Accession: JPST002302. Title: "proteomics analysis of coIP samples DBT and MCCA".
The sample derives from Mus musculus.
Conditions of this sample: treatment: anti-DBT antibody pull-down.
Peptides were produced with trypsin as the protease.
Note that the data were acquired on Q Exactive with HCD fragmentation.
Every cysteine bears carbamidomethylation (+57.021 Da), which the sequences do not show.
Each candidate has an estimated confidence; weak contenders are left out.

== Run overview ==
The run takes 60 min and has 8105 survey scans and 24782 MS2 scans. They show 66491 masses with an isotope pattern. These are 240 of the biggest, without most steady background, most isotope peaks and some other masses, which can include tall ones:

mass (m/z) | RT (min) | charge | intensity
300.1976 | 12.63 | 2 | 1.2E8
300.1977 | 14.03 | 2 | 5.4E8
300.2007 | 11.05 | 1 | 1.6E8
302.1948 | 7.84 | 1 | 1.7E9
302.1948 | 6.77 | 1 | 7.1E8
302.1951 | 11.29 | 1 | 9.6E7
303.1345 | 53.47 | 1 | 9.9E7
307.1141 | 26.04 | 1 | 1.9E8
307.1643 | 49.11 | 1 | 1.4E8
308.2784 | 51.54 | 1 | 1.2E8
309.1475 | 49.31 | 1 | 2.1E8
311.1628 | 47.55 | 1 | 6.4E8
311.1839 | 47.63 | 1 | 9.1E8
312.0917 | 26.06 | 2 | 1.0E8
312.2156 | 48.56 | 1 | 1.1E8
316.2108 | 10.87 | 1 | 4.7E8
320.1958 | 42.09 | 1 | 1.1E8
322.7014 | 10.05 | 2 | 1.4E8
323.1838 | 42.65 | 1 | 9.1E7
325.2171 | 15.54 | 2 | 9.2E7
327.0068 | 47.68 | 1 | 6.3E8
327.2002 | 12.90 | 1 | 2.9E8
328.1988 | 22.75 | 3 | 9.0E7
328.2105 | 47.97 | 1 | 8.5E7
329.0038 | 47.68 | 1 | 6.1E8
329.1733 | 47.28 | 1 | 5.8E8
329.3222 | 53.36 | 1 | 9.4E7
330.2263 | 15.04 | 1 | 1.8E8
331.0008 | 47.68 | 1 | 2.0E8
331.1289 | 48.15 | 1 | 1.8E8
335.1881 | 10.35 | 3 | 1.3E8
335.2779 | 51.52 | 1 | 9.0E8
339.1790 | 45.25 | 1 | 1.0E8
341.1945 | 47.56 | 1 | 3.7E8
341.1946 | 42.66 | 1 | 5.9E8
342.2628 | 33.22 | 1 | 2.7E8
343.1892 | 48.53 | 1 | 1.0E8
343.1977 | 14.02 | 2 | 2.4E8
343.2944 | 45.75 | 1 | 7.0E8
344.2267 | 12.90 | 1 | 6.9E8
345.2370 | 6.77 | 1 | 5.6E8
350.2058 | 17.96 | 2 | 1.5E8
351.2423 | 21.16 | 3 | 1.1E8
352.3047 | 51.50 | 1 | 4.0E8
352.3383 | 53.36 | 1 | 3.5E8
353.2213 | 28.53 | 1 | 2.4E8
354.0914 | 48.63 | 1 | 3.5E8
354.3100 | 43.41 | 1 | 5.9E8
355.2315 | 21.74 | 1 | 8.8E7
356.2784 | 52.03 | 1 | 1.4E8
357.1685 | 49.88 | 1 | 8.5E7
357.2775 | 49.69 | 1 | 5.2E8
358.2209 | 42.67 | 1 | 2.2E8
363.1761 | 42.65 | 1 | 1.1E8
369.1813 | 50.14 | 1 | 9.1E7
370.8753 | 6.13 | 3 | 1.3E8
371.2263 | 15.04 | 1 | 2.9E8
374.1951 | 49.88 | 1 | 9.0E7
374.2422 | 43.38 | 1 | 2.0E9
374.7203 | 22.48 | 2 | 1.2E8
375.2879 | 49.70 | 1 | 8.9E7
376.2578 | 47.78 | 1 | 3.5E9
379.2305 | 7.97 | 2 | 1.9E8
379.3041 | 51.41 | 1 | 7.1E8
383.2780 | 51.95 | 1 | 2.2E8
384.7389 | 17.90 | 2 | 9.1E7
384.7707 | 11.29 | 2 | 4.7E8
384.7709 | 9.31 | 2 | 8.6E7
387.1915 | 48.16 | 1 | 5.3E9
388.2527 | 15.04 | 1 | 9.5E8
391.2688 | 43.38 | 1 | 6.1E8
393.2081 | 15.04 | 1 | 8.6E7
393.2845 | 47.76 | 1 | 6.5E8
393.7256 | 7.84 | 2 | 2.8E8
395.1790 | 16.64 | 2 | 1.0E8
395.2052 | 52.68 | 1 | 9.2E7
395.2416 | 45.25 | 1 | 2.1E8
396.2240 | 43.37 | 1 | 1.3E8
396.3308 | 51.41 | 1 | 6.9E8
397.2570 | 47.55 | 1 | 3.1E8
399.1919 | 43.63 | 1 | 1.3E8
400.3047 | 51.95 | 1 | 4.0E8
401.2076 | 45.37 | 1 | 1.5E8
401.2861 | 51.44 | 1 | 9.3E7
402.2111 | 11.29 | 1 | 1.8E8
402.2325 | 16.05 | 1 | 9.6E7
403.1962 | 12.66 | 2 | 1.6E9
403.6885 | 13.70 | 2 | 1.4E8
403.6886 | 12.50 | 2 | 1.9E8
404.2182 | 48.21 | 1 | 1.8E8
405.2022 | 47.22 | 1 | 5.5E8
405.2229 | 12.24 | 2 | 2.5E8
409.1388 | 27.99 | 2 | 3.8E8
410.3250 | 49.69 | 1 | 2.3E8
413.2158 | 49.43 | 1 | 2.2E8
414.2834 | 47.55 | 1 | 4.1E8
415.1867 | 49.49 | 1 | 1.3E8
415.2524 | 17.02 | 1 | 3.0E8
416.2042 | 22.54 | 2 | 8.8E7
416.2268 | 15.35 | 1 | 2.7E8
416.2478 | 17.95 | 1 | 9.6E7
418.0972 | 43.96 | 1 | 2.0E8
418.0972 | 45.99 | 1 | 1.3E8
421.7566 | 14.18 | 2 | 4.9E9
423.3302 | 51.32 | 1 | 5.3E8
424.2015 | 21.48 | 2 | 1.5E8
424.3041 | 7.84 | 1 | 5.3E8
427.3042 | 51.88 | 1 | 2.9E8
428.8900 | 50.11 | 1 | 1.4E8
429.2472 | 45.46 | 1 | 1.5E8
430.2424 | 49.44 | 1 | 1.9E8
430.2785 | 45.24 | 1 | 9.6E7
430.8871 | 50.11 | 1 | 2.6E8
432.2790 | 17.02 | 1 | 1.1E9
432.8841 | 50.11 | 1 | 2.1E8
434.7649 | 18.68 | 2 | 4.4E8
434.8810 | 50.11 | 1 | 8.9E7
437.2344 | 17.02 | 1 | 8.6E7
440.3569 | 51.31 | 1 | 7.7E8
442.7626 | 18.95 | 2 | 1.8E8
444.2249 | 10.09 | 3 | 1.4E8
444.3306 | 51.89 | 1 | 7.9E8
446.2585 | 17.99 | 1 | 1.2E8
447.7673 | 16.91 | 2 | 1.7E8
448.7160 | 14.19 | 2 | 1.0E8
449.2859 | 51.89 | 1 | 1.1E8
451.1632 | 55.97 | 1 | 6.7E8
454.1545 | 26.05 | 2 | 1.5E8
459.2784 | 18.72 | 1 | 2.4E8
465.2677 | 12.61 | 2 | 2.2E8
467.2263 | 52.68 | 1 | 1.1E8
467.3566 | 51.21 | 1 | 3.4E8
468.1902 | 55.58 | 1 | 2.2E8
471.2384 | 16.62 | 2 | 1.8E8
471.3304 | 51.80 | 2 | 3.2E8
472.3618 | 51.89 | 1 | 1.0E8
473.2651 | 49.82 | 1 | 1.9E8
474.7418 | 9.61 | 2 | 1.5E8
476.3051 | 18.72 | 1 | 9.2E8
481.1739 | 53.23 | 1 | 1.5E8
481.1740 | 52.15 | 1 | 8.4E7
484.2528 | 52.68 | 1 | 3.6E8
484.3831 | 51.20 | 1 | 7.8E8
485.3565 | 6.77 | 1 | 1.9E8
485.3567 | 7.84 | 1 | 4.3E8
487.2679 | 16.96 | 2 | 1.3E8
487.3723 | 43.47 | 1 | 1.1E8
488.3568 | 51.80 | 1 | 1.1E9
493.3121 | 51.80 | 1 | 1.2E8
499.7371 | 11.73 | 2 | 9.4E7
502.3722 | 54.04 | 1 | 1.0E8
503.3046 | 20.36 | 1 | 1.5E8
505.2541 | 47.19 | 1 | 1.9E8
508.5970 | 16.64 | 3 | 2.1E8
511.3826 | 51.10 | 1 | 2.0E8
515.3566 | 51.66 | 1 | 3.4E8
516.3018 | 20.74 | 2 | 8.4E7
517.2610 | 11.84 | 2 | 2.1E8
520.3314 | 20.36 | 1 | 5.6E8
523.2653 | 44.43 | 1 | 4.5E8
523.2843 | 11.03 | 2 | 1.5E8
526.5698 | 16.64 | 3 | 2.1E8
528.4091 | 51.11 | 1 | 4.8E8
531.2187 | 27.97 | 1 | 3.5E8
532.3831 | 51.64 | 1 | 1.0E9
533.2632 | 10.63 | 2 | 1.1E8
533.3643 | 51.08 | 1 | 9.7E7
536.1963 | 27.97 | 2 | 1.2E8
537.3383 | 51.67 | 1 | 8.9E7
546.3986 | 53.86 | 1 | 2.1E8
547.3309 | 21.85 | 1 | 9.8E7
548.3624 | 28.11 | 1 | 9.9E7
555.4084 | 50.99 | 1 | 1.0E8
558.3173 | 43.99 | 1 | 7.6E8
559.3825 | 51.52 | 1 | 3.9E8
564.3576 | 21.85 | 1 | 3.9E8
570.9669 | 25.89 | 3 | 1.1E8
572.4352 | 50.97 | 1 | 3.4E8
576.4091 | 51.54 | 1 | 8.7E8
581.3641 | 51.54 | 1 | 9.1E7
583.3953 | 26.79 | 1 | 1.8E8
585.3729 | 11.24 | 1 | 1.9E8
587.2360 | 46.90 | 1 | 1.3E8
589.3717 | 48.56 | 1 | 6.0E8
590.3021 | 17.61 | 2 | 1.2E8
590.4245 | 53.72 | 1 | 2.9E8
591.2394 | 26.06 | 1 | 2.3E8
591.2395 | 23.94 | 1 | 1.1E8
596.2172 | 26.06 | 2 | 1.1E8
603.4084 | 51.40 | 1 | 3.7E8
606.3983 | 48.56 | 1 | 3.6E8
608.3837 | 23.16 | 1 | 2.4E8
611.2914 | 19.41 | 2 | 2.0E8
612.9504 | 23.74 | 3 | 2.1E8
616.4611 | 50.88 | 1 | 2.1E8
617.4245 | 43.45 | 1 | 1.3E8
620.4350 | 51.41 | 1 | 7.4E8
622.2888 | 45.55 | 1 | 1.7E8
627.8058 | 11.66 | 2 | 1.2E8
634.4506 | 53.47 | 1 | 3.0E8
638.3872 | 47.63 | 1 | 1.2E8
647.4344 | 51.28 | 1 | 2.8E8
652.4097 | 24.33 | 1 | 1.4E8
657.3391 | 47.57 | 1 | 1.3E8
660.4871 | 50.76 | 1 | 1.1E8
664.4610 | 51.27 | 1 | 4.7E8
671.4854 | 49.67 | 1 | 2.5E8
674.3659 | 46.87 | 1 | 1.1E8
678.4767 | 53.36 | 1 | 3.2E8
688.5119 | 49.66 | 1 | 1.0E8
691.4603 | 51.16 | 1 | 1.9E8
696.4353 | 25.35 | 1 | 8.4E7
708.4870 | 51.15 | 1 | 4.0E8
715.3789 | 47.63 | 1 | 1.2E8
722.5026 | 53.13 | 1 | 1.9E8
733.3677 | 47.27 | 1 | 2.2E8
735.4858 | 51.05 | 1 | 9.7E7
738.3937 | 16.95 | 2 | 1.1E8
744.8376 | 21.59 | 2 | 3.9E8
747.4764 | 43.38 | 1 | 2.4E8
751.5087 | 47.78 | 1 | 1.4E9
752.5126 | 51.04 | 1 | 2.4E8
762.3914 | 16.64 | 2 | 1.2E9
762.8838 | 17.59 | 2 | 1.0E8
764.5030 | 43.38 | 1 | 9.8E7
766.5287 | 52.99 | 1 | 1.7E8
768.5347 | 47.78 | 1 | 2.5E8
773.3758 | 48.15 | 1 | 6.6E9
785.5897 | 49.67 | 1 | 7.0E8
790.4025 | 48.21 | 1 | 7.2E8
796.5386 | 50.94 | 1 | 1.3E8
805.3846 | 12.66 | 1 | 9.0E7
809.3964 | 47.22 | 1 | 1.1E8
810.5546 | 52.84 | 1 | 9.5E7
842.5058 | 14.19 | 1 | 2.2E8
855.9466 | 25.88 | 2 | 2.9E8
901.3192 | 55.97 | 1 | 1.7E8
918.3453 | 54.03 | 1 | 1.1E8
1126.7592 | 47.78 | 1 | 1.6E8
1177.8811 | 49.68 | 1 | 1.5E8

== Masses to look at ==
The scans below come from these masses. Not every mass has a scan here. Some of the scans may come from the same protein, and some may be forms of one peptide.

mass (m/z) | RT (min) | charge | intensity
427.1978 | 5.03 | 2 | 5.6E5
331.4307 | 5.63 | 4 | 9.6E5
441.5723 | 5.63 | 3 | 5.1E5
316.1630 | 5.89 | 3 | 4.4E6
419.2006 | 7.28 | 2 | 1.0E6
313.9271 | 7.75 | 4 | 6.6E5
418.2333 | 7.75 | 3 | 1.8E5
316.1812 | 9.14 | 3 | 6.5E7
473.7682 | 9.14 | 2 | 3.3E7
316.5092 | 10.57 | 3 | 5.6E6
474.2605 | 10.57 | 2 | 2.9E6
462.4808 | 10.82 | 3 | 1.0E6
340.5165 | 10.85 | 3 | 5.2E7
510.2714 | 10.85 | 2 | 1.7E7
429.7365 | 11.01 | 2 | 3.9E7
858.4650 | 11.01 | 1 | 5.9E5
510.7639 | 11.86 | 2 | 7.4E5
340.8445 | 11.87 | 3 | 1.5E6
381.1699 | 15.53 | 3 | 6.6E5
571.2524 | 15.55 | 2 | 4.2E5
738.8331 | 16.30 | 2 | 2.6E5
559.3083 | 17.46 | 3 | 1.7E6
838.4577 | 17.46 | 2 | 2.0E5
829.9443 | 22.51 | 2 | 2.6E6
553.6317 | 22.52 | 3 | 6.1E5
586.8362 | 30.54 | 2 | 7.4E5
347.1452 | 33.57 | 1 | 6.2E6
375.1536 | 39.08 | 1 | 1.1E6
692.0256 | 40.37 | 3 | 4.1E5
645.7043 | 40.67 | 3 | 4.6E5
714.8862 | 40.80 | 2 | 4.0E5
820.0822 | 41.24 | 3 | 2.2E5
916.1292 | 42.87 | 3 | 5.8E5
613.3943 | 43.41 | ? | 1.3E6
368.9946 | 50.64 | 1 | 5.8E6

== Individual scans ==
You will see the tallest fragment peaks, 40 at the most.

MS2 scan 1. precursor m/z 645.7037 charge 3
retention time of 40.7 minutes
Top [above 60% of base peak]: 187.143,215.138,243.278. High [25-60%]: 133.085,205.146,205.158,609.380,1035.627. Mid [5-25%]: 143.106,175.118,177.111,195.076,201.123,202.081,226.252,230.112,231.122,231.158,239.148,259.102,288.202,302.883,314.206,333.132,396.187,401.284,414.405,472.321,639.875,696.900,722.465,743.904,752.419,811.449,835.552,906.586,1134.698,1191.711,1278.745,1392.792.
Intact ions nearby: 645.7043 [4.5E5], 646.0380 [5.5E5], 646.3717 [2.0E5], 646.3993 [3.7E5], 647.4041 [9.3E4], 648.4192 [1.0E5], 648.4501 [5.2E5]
Peaks accounted for: y1 +R (175.118); y2 +L (288.202); y3 +I (401.284); y4 +A (472.321); y5 +H (609.380); y6 +I (722.465); y7 +L (835.552); y8 +A (906.586); y9 +E (1035.627); y10 +V (1134.698); y11 +G (1191.711); y12 +S (1278.745); y12(2+) (639.875); y13 +N (1392.792); y13(2+) (696.900); y15(2+) +TQ (811.449); b2 +TL (215.138); b3 +V (314.206); y14-NH3(2+) (752.419); a2 (187.143); int(VT) (201.123); int(NS) (202.081); int(TQ) (230.112); int(NSG) (259.102)
Ranked matches:
  TLVTQNSGVEALIHAILR - 0.99

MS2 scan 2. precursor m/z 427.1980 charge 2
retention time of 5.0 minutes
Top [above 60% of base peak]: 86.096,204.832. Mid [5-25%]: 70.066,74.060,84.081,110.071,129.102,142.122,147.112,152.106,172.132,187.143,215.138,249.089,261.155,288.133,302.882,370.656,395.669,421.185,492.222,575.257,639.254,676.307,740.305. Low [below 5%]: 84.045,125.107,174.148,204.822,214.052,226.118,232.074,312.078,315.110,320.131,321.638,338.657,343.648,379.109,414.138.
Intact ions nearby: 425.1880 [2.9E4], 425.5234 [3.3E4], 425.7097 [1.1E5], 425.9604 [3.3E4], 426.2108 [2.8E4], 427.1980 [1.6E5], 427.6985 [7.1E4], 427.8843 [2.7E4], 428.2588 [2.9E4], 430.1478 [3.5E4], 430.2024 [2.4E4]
Peaks accounted for: y1 +K (147.112); y2 +N (261.155); y3 +C (421.185); y4 +A (492.222); y5 +M(ox) (639.254); y5(2+) (320.131); y6 +T (740.305); y6(2+) (370.656); b2 +LT (215.138); y1-H2O (129.102); y5-CH4SO (575.257); y5-CH4SO(2+) (288.133); y6-CH4SO (676.307); y6-CH4SO(2+) (338.657); a2 (187.143); int(AC) (232.074); int(TM(ox)) (249.089); int(M(ox)AC) (379.109); imm(T) (74.060); imm(K-NH3) (84.081); imm(L/I) (86.096)
Ranked matches:
  LTM(ox)ACNK - 0.99

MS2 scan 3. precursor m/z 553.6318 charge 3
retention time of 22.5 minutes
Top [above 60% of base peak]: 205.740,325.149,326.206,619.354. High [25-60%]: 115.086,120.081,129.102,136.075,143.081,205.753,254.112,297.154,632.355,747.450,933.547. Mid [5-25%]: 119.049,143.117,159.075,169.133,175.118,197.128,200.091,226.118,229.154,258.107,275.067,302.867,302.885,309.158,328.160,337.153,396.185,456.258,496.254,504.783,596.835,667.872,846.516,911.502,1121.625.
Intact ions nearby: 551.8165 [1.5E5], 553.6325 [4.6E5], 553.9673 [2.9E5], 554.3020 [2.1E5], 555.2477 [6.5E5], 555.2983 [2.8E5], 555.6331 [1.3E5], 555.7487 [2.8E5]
Peaks accounted for: y1 +R (175.118); y5 (619.354); y6 +K (747.450); y7 +V (846.516); y8 +S (933.547); y10 +ST (1121.625); y11(2+) +A (596.835); y12(2+) +A (632.355); y13(2+) +A (667.872); b3 +(pyro)-QAA (254.112); b4 +A (325.149); b5 +A (396.185); a3 (226.118); a4 (297.154); int(AA-CO) (115.086); int(AA) (143.081); int(AS) (159.075); imm(F) (120.081)
Ranked matches:
  (pyro)-QAAAAAASTSVKPIFSR - 0.99

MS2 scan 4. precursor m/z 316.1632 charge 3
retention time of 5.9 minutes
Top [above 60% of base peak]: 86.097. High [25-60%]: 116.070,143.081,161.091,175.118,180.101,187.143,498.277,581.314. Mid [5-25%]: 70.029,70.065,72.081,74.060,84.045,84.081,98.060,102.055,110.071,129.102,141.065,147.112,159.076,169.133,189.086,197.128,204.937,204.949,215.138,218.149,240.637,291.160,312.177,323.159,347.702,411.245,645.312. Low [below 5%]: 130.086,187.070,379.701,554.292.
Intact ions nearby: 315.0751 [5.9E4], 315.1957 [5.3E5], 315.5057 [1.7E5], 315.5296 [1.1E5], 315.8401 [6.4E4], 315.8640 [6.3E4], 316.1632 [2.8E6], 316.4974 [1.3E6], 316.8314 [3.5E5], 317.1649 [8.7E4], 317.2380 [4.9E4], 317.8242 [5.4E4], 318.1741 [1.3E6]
Peaks accounted for: y1 +R (175.118); y2 +H (312.177); y3 +V (411.245); y4 +S (498.277); y5 +M(ox) (645.312); y5(2+) (323.159); y6(2+) +I (379.701); b2 +ST (189.086); y4-H2O(2+) (240.637); y5-CH4SO (581.314); y5-CH4SO(2+) (291.160); y6-CH4SO(2+) (347.702); a2 (161.091); int(TI-CO) (187.143); int(TI-H2O) (197.128); int(TI) (215.138); imm(V) (72.081); imm(T) (74.060); imm(L/I) (86.097); imm(H) (110.071)
Ranked matches:
  STIM(ox)SVHR - 0.99

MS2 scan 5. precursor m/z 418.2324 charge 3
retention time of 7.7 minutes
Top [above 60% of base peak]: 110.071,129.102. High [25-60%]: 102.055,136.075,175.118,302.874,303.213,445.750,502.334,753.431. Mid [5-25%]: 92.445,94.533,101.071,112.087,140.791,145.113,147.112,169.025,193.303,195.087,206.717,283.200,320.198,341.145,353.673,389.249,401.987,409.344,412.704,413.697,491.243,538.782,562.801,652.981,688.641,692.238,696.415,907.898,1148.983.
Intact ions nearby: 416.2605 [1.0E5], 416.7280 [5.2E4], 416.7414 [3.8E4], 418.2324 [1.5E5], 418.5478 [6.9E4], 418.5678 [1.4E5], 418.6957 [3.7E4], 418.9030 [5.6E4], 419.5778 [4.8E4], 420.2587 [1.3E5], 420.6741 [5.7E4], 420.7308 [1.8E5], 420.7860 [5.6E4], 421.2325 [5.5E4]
Peaks accounted for: y1 +R (175.118); y3 +TI (389.249); y4 +L (502.334); y5(2+) +H (320.198); y6 +G (696.415); y7 +G (753.431); y8(2+) +H (445.750); y10(2+) +AY (562.801); int(HG) (195.087); imm(H) (110.071); imm(R-NH3) (112.087); imm(Y) (136.075)
Ranked matches:
  KAYHGGHLTIR - 0.99

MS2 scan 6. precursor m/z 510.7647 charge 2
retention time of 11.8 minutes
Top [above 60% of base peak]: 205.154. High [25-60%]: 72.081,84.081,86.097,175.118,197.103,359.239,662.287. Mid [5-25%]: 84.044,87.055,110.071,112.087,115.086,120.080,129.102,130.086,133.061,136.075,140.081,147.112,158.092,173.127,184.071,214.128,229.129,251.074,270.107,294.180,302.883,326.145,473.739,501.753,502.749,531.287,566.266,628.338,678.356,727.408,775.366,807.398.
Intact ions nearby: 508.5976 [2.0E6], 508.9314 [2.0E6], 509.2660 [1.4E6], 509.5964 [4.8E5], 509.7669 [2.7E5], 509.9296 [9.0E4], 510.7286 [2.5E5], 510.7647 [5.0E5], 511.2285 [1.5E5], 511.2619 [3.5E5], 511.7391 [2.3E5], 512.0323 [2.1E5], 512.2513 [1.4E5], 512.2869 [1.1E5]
Peaks accounted for: y1 +R (175.118); y3 +LA (359.239); y5 +GN(deam) (531.287); y6 +F (678.356); y7 +E (807.398); b2 +GR (214.128); b6 (662.287); b7 +L (775.366); y1-NH3 (158.092); y2-NH3 (229.129); y8-NH3(2+) (473.739); b2-NH3 (197.103); b3-NH3 (326.145); prec-H2O(2+) (501.753); imm(E-H2O) (84.044); imm(L/I) (86.097); imm(R-NH3) (112.087); imm(F) (120.080)
Ranked matches:
  GREFGN(deam)LAR - 0.99

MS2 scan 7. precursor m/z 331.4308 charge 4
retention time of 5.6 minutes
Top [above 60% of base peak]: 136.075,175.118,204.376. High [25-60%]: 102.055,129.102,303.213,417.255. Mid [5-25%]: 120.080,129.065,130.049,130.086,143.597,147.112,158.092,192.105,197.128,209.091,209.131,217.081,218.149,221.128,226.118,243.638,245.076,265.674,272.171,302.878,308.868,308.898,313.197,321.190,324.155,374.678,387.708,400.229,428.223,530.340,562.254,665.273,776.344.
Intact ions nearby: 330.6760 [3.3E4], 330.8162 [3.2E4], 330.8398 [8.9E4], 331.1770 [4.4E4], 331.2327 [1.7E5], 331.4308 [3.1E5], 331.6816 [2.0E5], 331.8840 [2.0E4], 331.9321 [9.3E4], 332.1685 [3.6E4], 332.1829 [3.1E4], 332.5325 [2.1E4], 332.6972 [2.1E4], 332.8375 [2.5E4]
Peaks accounted for: y1 +R (175.118); y2 +K (303.213); y3 +N (417.255); y3(2+) (209.131); y4 +I (530.340); y4(2+) (265.674); y6(2+) +DE (387.708); b2(2+) +KK (129.102); y1-NH3 (158.092); y2-NH3(2+) (143.597); y3-NH3 (400.229); y5-H2O(2+) (321.190); b5-NH3(2+) (324.155); b6-NH3 (776.344); int(ED-CO) (217.081); int(ED) (245.076); imm(E) (102.055); imm(Y) (136.075)
Ranked matches:
  KKYEDEINKR - 0.99

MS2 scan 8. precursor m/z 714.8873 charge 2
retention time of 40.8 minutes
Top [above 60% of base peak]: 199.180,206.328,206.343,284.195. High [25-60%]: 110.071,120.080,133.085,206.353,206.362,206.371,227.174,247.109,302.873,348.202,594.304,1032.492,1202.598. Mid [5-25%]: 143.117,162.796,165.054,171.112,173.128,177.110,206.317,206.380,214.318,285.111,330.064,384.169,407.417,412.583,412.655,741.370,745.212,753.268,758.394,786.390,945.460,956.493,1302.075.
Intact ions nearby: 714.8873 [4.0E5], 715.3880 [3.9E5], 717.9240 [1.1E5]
Peaks accounted for: y2 +PM (247.109); y3 +H (384.169); y5 +PL (594.304); y6 +F (741.370); y8 +GF (945.460); y9 +S (1032.492); y11 +GL (1202.598); b2 +LL (227.174); b3 +G (284.195); a2 (199.180); int(LG-CO) (143.117); int(LG) (171.112); int(PLH) (348.202); imm(H) (110.071); imm(F) (120.080)
Ranked matches:
  LLGLSGFFPLHPM - 0.99

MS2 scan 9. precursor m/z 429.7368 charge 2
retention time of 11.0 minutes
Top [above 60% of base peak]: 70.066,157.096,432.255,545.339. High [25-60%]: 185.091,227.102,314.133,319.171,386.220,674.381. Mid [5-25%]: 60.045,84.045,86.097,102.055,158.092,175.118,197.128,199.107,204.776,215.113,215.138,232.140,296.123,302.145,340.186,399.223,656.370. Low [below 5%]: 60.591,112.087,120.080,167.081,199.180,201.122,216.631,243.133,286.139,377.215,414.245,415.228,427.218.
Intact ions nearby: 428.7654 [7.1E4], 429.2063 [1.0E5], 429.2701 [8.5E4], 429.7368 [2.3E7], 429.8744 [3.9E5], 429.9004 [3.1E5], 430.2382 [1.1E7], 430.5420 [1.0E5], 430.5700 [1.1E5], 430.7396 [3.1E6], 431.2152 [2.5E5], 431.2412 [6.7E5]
Peaks accounted for: y1 +R (175.118); y2 +G (232.140); y3 +S (319.171); y4 +I (432.255); y4(2+) (216.631); y5 +I (545.339); y6 +E (674.381); y7(2+) +P (386.220); b2 +SP (185.091); b3 +E (314.133); b4 +I (427.218); y1-NH3 (158.092); y2-NH3 (215.113); y3-NH3 (302.145); y4-H2O (414.245); y4-NH3 (415.228); y6-H2O (656.370); y7-H2O(2+) (377.215); b2-H2O (167.081); b3-H2O (296.123); a1 (60.045); a2 (157.096); a3 (286.139); a4 (399.223); int(PE-CO) (199.107); int(IS) (201.122); int(EI-CO) (215.138); int(PE) (227.102); int(EI) (243.133); int(PEI) (340.186); imm(P) (70.066); imm(E-H2O) (84.045); imm(L/I) (86.097); imm(E) (102.055); imm(R-NH3) (112.087)
Ranked matches:
  SPEIISGR - 0.99

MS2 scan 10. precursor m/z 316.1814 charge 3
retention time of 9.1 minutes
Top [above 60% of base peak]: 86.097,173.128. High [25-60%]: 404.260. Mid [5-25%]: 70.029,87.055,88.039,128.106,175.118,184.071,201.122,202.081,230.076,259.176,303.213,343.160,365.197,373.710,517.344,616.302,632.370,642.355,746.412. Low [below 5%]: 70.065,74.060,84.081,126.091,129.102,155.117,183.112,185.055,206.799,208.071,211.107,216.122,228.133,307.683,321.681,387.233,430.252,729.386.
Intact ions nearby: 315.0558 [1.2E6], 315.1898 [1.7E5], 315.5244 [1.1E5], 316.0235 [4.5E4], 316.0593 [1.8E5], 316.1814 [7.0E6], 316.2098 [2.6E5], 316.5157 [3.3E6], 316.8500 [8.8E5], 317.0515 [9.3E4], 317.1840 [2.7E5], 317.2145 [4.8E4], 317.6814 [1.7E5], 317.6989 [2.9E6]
Peaks accounted for: y1 +R (175.118); y2 +K (303.213); y3 +T (404.260); y4 +I (517.344); y4(2+) (259.176); y5 +D (632.370); y6 +N (746.412); y6(2+) (373.710); y7(2+) +L (430.252); b2 +SL (201.122); y3-NH3 (387.233); y5-H2O(2+) (307.683); y6-NH3 (729.386); y6-NH3(2+) (365.197); b2-H2O (183.112); a2 (173.128); int(ND-CO) (202.081); int(LN) (228.133); int(ND) (230.076); int(LND) (343.160); imm(T) (74.060); imm(K-NH3) (84.081); imm(L/I) (86.097); imm(N) (87.055); imm(D) (88.039)
Ranked matches:
  SLNDITKR - 0.99

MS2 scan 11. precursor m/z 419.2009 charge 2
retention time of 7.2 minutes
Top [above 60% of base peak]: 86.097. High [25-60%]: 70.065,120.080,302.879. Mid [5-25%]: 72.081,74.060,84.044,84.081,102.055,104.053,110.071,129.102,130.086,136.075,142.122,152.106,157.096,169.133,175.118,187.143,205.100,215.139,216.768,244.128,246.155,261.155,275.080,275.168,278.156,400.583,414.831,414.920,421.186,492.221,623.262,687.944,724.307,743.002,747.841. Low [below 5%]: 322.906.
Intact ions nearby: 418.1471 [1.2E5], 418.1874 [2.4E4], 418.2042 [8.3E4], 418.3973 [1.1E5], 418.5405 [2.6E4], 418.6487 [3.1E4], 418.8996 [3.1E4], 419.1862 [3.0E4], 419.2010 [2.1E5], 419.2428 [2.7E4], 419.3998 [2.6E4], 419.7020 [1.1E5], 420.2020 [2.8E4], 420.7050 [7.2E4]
Against scan 2, this peptide measures about 15.99 Da lighter. Shared peaks include that scan's b2, y2, y3 and y4. Shifted by that mass: scan 2's y5 to 623.262, y6 to 724.307.
Peaks accounted for: y2 +NK (261.155); y3 +C (421.186); y4 +A (492.221); y5 +M (623.262); y6 +T (724.307); b2 +LT (215.139); y1-H2O (129.102); y1-NH3 (130.086); y2-NH3 (244.128); a2 (187.143); imm(T) (74.060); imm(K-NH3) (84.081); imm(L/I) (86.097); imm(M) (104.053)
Ranked matches:
  LTMACNK - 0.99

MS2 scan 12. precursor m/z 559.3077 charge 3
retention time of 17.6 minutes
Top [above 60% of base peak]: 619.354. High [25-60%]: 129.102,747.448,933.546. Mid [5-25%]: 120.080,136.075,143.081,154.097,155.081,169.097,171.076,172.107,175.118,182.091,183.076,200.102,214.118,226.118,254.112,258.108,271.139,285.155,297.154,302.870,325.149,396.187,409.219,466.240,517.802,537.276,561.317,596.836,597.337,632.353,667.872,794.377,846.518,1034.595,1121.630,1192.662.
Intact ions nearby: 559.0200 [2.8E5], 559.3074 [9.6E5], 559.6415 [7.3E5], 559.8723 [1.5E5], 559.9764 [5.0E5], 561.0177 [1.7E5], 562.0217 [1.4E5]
Compared with scan 3, this peptide measures about 17.03 Da heavier. Recurring here: scan 3's y5, y6, y7, y8, y10, y11(2+), y12(2+) and y13(2+). Shifted by that mass: that scan's b3 to 271.139.
Peaks accounted for: y1 +R (175.118); y3 +FS (409.219); y5 +PI (619.354); y6 +K (747.448); y7 +V (846.518); y8 +S (933.546); y9 +T (1034.595); y9(2+) (517.802); y10 +S (1121.630); y10(2+) (561.317); y11 +A (1192.662); y11(2+) (596.836); y12(2+) +A (632.353); y13(2+) +A (667.872); b2 +QA (200.102); b3 +A (271.139); b2-H2O (182.091); b2-NH3 (183.076); b3-NH3 (254.112); b4-NH3 (325.149); b5-NH3 (396.187); b6-H2O (466.240); b7-H2O (537.276); a2 (172.107); int(AA) (143.081); int(AAA) (214.118); int(AAAA) (285.155); imm(F) (120.080); y11(2+) isotope (597.337)
Ranked matches:
  QAAAAAASTSVKPIFSR - 0.99

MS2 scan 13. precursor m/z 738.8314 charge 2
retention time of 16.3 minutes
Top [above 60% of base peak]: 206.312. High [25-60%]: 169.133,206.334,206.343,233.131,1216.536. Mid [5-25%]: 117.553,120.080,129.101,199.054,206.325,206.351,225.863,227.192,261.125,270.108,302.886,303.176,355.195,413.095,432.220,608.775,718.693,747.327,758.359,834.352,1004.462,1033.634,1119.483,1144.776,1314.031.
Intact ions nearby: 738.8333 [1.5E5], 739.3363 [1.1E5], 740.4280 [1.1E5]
Peaks accounted for: y2 +QR (303.176); y3 +E (432.220); y6 +AED (747.327); y7 +S (834.352); y9 +GL (1004.462); y10 +D (1119.483); y11 +P (1216.536); y11(2+) (608.775); b2 +M(ox)L (261.125); a2 (233.131); int(PDG) (270.108)
Ranked matches:
  M(ox)LPDGLSAEDEQR - 0.99

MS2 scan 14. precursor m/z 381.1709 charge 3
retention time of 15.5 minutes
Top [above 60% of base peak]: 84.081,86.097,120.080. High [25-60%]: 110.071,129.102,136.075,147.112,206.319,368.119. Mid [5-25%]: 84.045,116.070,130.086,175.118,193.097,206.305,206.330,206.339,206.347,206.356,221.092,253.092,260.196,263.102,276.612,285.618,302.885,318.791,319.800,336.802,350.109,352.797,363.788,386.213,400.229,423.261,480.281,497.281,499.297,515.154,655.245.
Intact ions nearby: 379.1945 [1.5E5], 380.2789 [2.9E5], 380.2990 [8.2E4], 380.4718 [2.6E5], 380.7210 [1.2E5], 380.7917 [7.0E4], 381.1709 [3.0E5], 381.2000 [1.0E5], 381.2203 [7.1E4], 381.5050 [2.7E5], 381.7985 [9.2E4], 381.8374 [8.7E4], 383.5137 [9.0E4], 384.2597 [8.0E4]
Peaks accounted for: y1 +K (147.112); y2 +I (260.196); y3 +Y (423.261); y4 +G (480.281); b2 +DH (253.092); b3 +D (368.119); b4 +M(ox) (515.154); y1-H2O (129.102); y1-NH3 (130.086); b3-H2O (350.109); b6-CH4SO (655.245); int(GY-CO) (193.097); int(GY) (221.092); imm(K-NH3) (84.081); imm(L/I) (86.097); imm(H) (110.071); imm(F) (120.080); imm(Y) (136.075)
Ranked matches:
  DHDM(ox)FGYIK - 0.95

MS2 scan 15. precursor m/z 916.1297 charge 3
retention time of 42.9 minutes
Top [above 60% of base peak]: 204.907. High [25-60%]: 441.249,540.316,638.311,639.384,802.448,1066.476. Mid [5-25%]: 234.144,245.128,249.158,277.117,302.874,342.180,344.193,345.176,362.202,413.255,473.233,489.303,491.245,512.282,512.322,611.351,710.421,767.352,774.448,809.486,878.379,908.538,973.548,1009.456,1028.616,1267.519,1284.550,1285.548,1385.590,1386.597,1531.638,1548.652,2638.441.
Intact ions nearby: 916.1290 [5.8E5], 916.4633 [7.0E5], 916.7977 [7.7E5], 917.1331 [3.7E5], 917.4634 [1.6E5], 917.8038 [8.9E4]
Peaks accounted for: y2 +SK (234.144); y3 +Q (362.202); y4 +E (491.245); y5 +F (638.311); y6 +E (767.352); y8 +NQ (1009.456); y9 +G (1066.476); y10 +W(diox) (1284.550); y11 +T (1385.590); y12 +Y (1548.652); b5 (512.282); b6 +V (611.351); b7 +V (710.421); b8 +V (809.486); y3-H2O (344.193); y3-NH3 (345.176); y4-H2O (473.233); y7-NH3 (878.379); y10-NH3 (1267.519); y12-NH3 (1531.638); int(PF) (245.128); int(EF) (277.117); int(PPF) (342.180); int(PPFV) (441.249); int(VYLI) (489.303); int(PPFVV) (540.316); int(PPFVVV) (639.384); y10 isotope (1285.548); y11 isotope (1386.597)
Ranked matches:
  VAPPFVVVYLIYTW(diox)GNQEFEQSK - 0.90

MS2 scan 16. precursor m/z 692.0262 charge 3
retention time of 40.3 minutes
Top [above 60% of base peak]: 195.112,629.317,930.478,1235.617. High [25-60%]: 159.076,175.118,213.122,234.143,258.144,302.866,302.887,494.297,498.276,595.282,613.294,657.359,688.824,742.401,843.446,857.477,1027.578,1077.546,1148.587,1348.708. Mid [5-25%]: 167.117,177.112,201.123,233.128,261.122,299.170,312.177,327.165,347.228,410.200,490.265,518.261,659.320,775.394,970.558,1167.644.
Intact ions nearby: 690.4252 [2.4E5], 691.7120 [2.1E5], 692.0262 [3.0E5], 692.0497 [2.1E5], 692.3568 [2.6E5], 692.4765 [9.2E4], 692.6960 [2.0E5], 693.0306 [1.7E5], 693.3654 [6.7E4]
Compared with scan 4, the neutral mass is about 1127.59 Da heavier. The peaks in common include that scan's y1, y2 and y4.
Peaks accounted for: y1 +R (175.118); y2 +H (312.177); y4 +SV (498.276); y5 +M (629.317); y6 +I (742.401); y7 +T (843.446); y8 +S (930.478); y9 +F (1077.546); y10 +A (1148.587); y11 +S (1235.617); y12 +I (1348.708); b2 +(ac)-LG (213.122); b3 +N (327.165); b6 +TQG (613.294); b2-H2O (195.112); b4-H2O (410.200); b6-H2O (595.282); a3 (299.170); int(SA) (159.076); int(IS) (201.123)
Ranked matches:
  (ac)-LGNTQGIISAFSTIMSVHR - 0.85

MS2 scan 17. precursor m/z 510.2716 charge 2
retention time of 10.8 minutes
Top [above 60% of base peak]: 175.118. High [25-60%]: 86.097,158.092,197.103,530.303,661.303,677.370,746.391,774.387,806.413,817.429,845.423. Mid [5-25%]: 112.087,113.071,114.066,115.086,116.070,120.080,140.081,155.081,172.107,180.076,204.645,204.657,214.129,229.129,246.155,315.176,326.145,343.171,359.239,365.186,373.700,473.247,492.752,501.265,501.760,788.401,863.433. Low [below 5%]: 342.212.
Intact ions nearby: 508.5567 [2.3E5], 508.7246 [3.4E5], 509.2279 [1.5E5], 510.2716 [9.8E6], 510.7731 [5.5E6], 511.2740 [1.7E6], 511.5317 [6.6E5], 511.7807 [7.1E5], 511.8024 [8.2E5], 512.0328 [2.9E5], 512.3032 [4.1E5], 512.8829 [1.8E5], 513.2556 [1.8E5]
Against scan 6, this peptide measures about 0.99 Da lighter. Shared peaks include that scan's b2, y1 and y3. Shifted by that mass: scan 6's b6 to 661.303, b7 to 774.387, y5 to 530.303, y6 to 677.370, y7 to 806.413.
Peaks accounted for: y1 +R (175.118); y2 +A (246.155); y3 +L (359.239); y5 +GN (530.303); y6 +F (677.370); y7 +E (806.413); b2 +GR (214.129); b3 +E (343.171); b6 +FGN (661.303); b7 +L (774.387); b8 +A (845.423); y1-NH3 (158.092); y2-NH3 (229.129); y3-NH3 (342.212); y7-H2O (788.401); y8-NH3(2+) (473.247); b2-NH3 (197.103); b3-NH3 (326.145); a3 (315.176); a7 (746.391); a8 (817.429); prec-H2O(2+) (501.265); prec-NH3(2+) (501.760); imm(L/I) (86.097); imm(R-NH3) (112.087); imm(F) (120.080)
Ranked matches:
  GREFGNLAR - 0.99

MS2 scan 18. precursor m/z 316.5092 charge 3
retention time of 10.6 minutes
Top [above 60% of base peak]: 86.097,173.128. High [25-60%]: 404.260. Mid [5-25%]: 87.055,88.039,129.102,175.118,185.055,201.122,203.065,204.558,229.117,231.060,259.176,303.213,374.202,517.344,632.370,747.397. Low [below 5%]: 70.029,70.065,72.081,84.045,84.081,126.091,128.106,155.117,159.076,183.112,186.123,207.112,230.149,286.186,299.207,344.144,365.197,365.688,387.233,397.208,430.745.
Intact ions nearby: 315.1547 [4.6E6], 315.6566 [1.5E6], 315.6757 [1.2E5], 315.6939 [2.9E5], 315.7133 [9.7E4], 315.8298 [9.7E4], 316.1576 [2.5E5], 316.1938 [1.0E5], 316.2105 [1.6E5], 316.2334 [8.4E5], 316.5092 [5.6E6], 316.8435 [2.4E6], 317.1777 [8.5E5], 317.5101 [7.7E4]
Against scan 10, this peptide measures about 0.98 Da heavier. The peaks in common include scan 10's b2, y1, y2, y3, y4, y4(2+) and y5. Shifted by that mass, divided by the ion's charge: that scan's y6 to 747.397, y6(2+) to 374.202, y7(2+) to 430.745.
Peaks accounted for: y1 +R (175.118); y2 +K (303.213); y3 +T (404.260); y4 +I (517.344); y4(2+) (259.176); y5 +D (632.370); y6 +N(deam) (747.397); y6(2+) (374.202); y7(2+) +L (430.745); b2 +SL (201.122); y2-NH3 (286.186); y3-NH3 (387.233); y6-H2O(2+) (365.197); y6-NH3(2+) (365.688); b2-H2O (183.112); a2 (173.128); int(N(deam)D-CO) (203.065); int(LN(deam)) (229.117); int(TK) (230.149); int(N(deam)D) (231.060); int(LN(deam)D) (344.144); imm(K-NH3) (84.081); imm(L/I) (86.097); imm(D) (88.039)
Ranked matches:
  SLN(deam)DITKR - 0.99

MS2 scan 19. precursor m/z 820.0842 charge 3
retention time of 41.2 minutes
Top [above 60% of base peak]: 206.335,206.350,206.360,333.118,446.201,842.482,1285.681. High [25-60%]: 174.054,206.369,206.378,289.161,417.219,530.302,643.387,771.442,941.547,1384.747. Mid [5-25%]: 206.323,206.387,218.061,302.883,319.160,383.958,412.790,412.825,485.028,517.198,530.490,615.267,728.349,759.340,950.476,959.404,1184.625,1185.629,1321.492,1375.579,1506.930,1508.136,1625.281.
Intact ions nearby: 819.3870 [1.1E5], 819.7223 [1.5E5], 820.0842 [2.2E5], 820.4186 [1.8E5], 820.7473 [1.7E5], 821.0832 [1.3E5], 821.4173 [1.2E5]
Peaks accounted for: y3 +GGR (289.161); y4 +Q (417.219); y5 +I (530.302); y6 +L (643.387); y7 +Q (771.442); y8 +A (842.482); y9 +V (941.547); y11 +NE (1184.625); y12 +T (1285.681); y13 +V (1384.747); y17(2+) (950.476); b2 +NW(diox) (333.118); b3 +L (446.201); b12(2+) (759.340); y11 isotope (1185.629)
Ranked matches:
  NW(diox)LLFACHVTNEVAQLIQGGR - 0.90

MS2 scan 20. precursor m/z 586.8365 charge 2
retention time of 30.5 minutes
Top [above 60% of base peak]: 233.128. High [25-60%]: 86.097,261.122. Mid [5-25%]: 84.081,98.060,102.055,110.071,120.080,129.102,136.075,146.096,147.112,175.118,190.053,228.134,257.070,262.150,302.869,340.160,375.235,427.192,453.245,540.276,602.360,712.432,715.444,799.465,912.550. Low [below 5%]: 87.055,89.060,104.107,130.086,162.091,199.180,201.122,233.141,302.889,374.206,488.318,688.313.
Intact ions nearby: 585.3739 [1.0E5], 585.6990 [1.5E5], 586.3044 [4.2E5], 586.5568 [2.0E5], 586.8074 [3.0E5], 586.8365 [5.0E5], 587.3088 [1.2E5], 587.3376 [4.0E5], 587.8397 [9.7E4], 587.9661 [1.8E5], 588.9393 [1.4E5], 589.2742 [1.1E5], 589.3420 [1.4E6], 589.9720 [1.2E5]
Peaks accounted for: y1 +K (147.112); y6 (712.432); y7 +S (799.465); y8 +L (912.550); b2 +(+26)-SF (261.122); b3 +L (374.206); y1-H2O (129.102); y1-NH3 (130.086); b5-H2O (540.276); a2 (233.128); int(LS) (201.122); int(PNQ) (340.160); int(SPNQ) (427.192); int(PNQI) (453.245); imm(K-NH3) (84.081); imm(L/I) (86.097); imm(N) (87.055); imm(F) (120.080)
Ranked matches:
  (+26)-SFLSPNQILK - 0.35

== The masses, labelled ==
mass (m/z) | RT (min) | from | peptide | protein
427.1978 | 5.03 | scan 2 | LTM(ox)ACNK | FLG2 of Homo sapiens, a contaminant
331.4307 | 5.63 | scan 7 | KKYEDEINKR | KRT2 of Homo sapiens (or a close relative), a contaminant
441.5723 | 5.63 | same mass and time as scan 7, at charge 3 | KKYEDEINKR | KRT2 of Homo sapiens (or a close relative), a contaminant
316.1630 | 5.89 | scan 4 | STIM(ox)SVHR | Atp5po
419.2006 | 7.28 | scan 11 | LTMACNK | FLG2 of Homo sapiens, a contaminant
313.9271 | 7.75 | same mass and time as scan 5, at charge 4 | KAYHGGHLTIR | Mrps16
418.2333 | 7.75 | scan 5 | KAYHGGHLTIR | Mrps16
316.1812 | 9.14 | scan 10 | SLNDITKR | Atp5po
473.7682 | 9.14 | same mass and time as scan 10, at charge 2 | SLNDITKR | Atp5po
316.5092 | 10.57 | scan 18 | SLN(deam)DITKR | Atp5po
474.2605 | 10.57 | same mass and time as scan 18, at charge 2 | SLN(deam)DITKR | Atp5po
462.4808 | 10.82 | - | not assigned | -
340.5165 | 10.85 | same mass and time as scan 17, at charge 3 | GREFGNLAR | Uqcrq
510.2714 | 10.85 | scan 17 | GREFGNLAR | Uqcrq
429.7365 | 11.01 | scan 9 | SPEIISGR | Mpc1
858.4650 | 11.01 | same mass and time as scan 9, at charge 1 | SPEIISGR | Mpc1
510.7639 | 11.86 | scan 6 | GREFGN(deam)LAR | Uqcrq
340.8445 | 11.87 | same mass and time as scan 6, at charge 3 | GREFGN(deam)LAR | Uqcrq
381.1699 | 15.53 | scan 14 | DHDM(ox)FGYIK | Ndufc2
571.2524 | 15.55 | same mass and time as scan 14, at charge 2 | DHDM(ox)FGYIK | Ndufc2
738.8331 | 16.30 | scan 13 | M(ox)LPDGLSAEDEQR | Nudt8
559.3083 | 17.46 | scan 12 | QAAAAAASTSVKPIFSR | Ndufa6
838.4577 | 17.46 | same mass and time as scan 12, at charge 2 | QAAAAAASTSVKPIFSR | Ndufa6
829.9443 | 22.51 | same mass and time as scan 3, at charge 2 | (pyro)-QAAAAAASTSVKPIFSR | Ndufa6
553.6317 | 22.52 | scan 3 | (pyro)-QAAAAAASTSVKPIFSR | Ndufa6
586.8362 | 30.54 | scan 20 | (+26)-SFLSPNQILK (only a guess) | Atp5po, if the peptide is right
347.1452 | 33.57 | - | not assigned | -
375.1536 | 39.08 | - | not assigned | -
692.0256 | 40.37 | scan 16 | (ac)-LGNTQGIISAFSTIMSVHR | Atp5po
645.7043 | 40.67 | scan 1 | TLVTQNSGVEALIHAILR | Jup
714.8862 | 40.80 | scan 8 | LLGLSGFFPLHPM | Mrps16
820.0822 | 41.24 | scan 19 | NW(diox)LLFACHVTNEVAQLIQGGR | Mpc1
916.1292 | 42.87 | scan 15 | VAPPFVVVYLIYTW(diox)GNQEFEQSK | Uqcrq
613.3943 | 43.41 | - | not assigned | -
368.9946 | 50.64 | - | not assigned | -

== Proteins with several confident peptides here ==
- Scans 4, 10, 16 and 18: 3 peptides of ATP synthase peripheral stalk subunit OSCP, mitochondrial (Atp5po, Q9DB20). These scans cover residues 91-98 and 118-136 of its 213 residues. Scan 20 may belong here too.
- Scans 5 and 8: 2 peptides of Small ribosomal subunit protein bS16m (Mrps16, Q9CPX7). These scans cover residues 10-20 and 90-102 of its 135 residues.
- Scans 6, 15 and 17: 2 peptides of Cytochrome b-c1 complex subunit 8 (Uqcrq, Q9CQ69). These scans cover residues 2-10 and 49-71 of its 82 residues.
- Scans 9 and 19: 2 peptides of Mitochondrial pyruvate carrier 1 (Mpc1, P63030). These scans cover residues 47-54 and 77-97 of its 109 residues.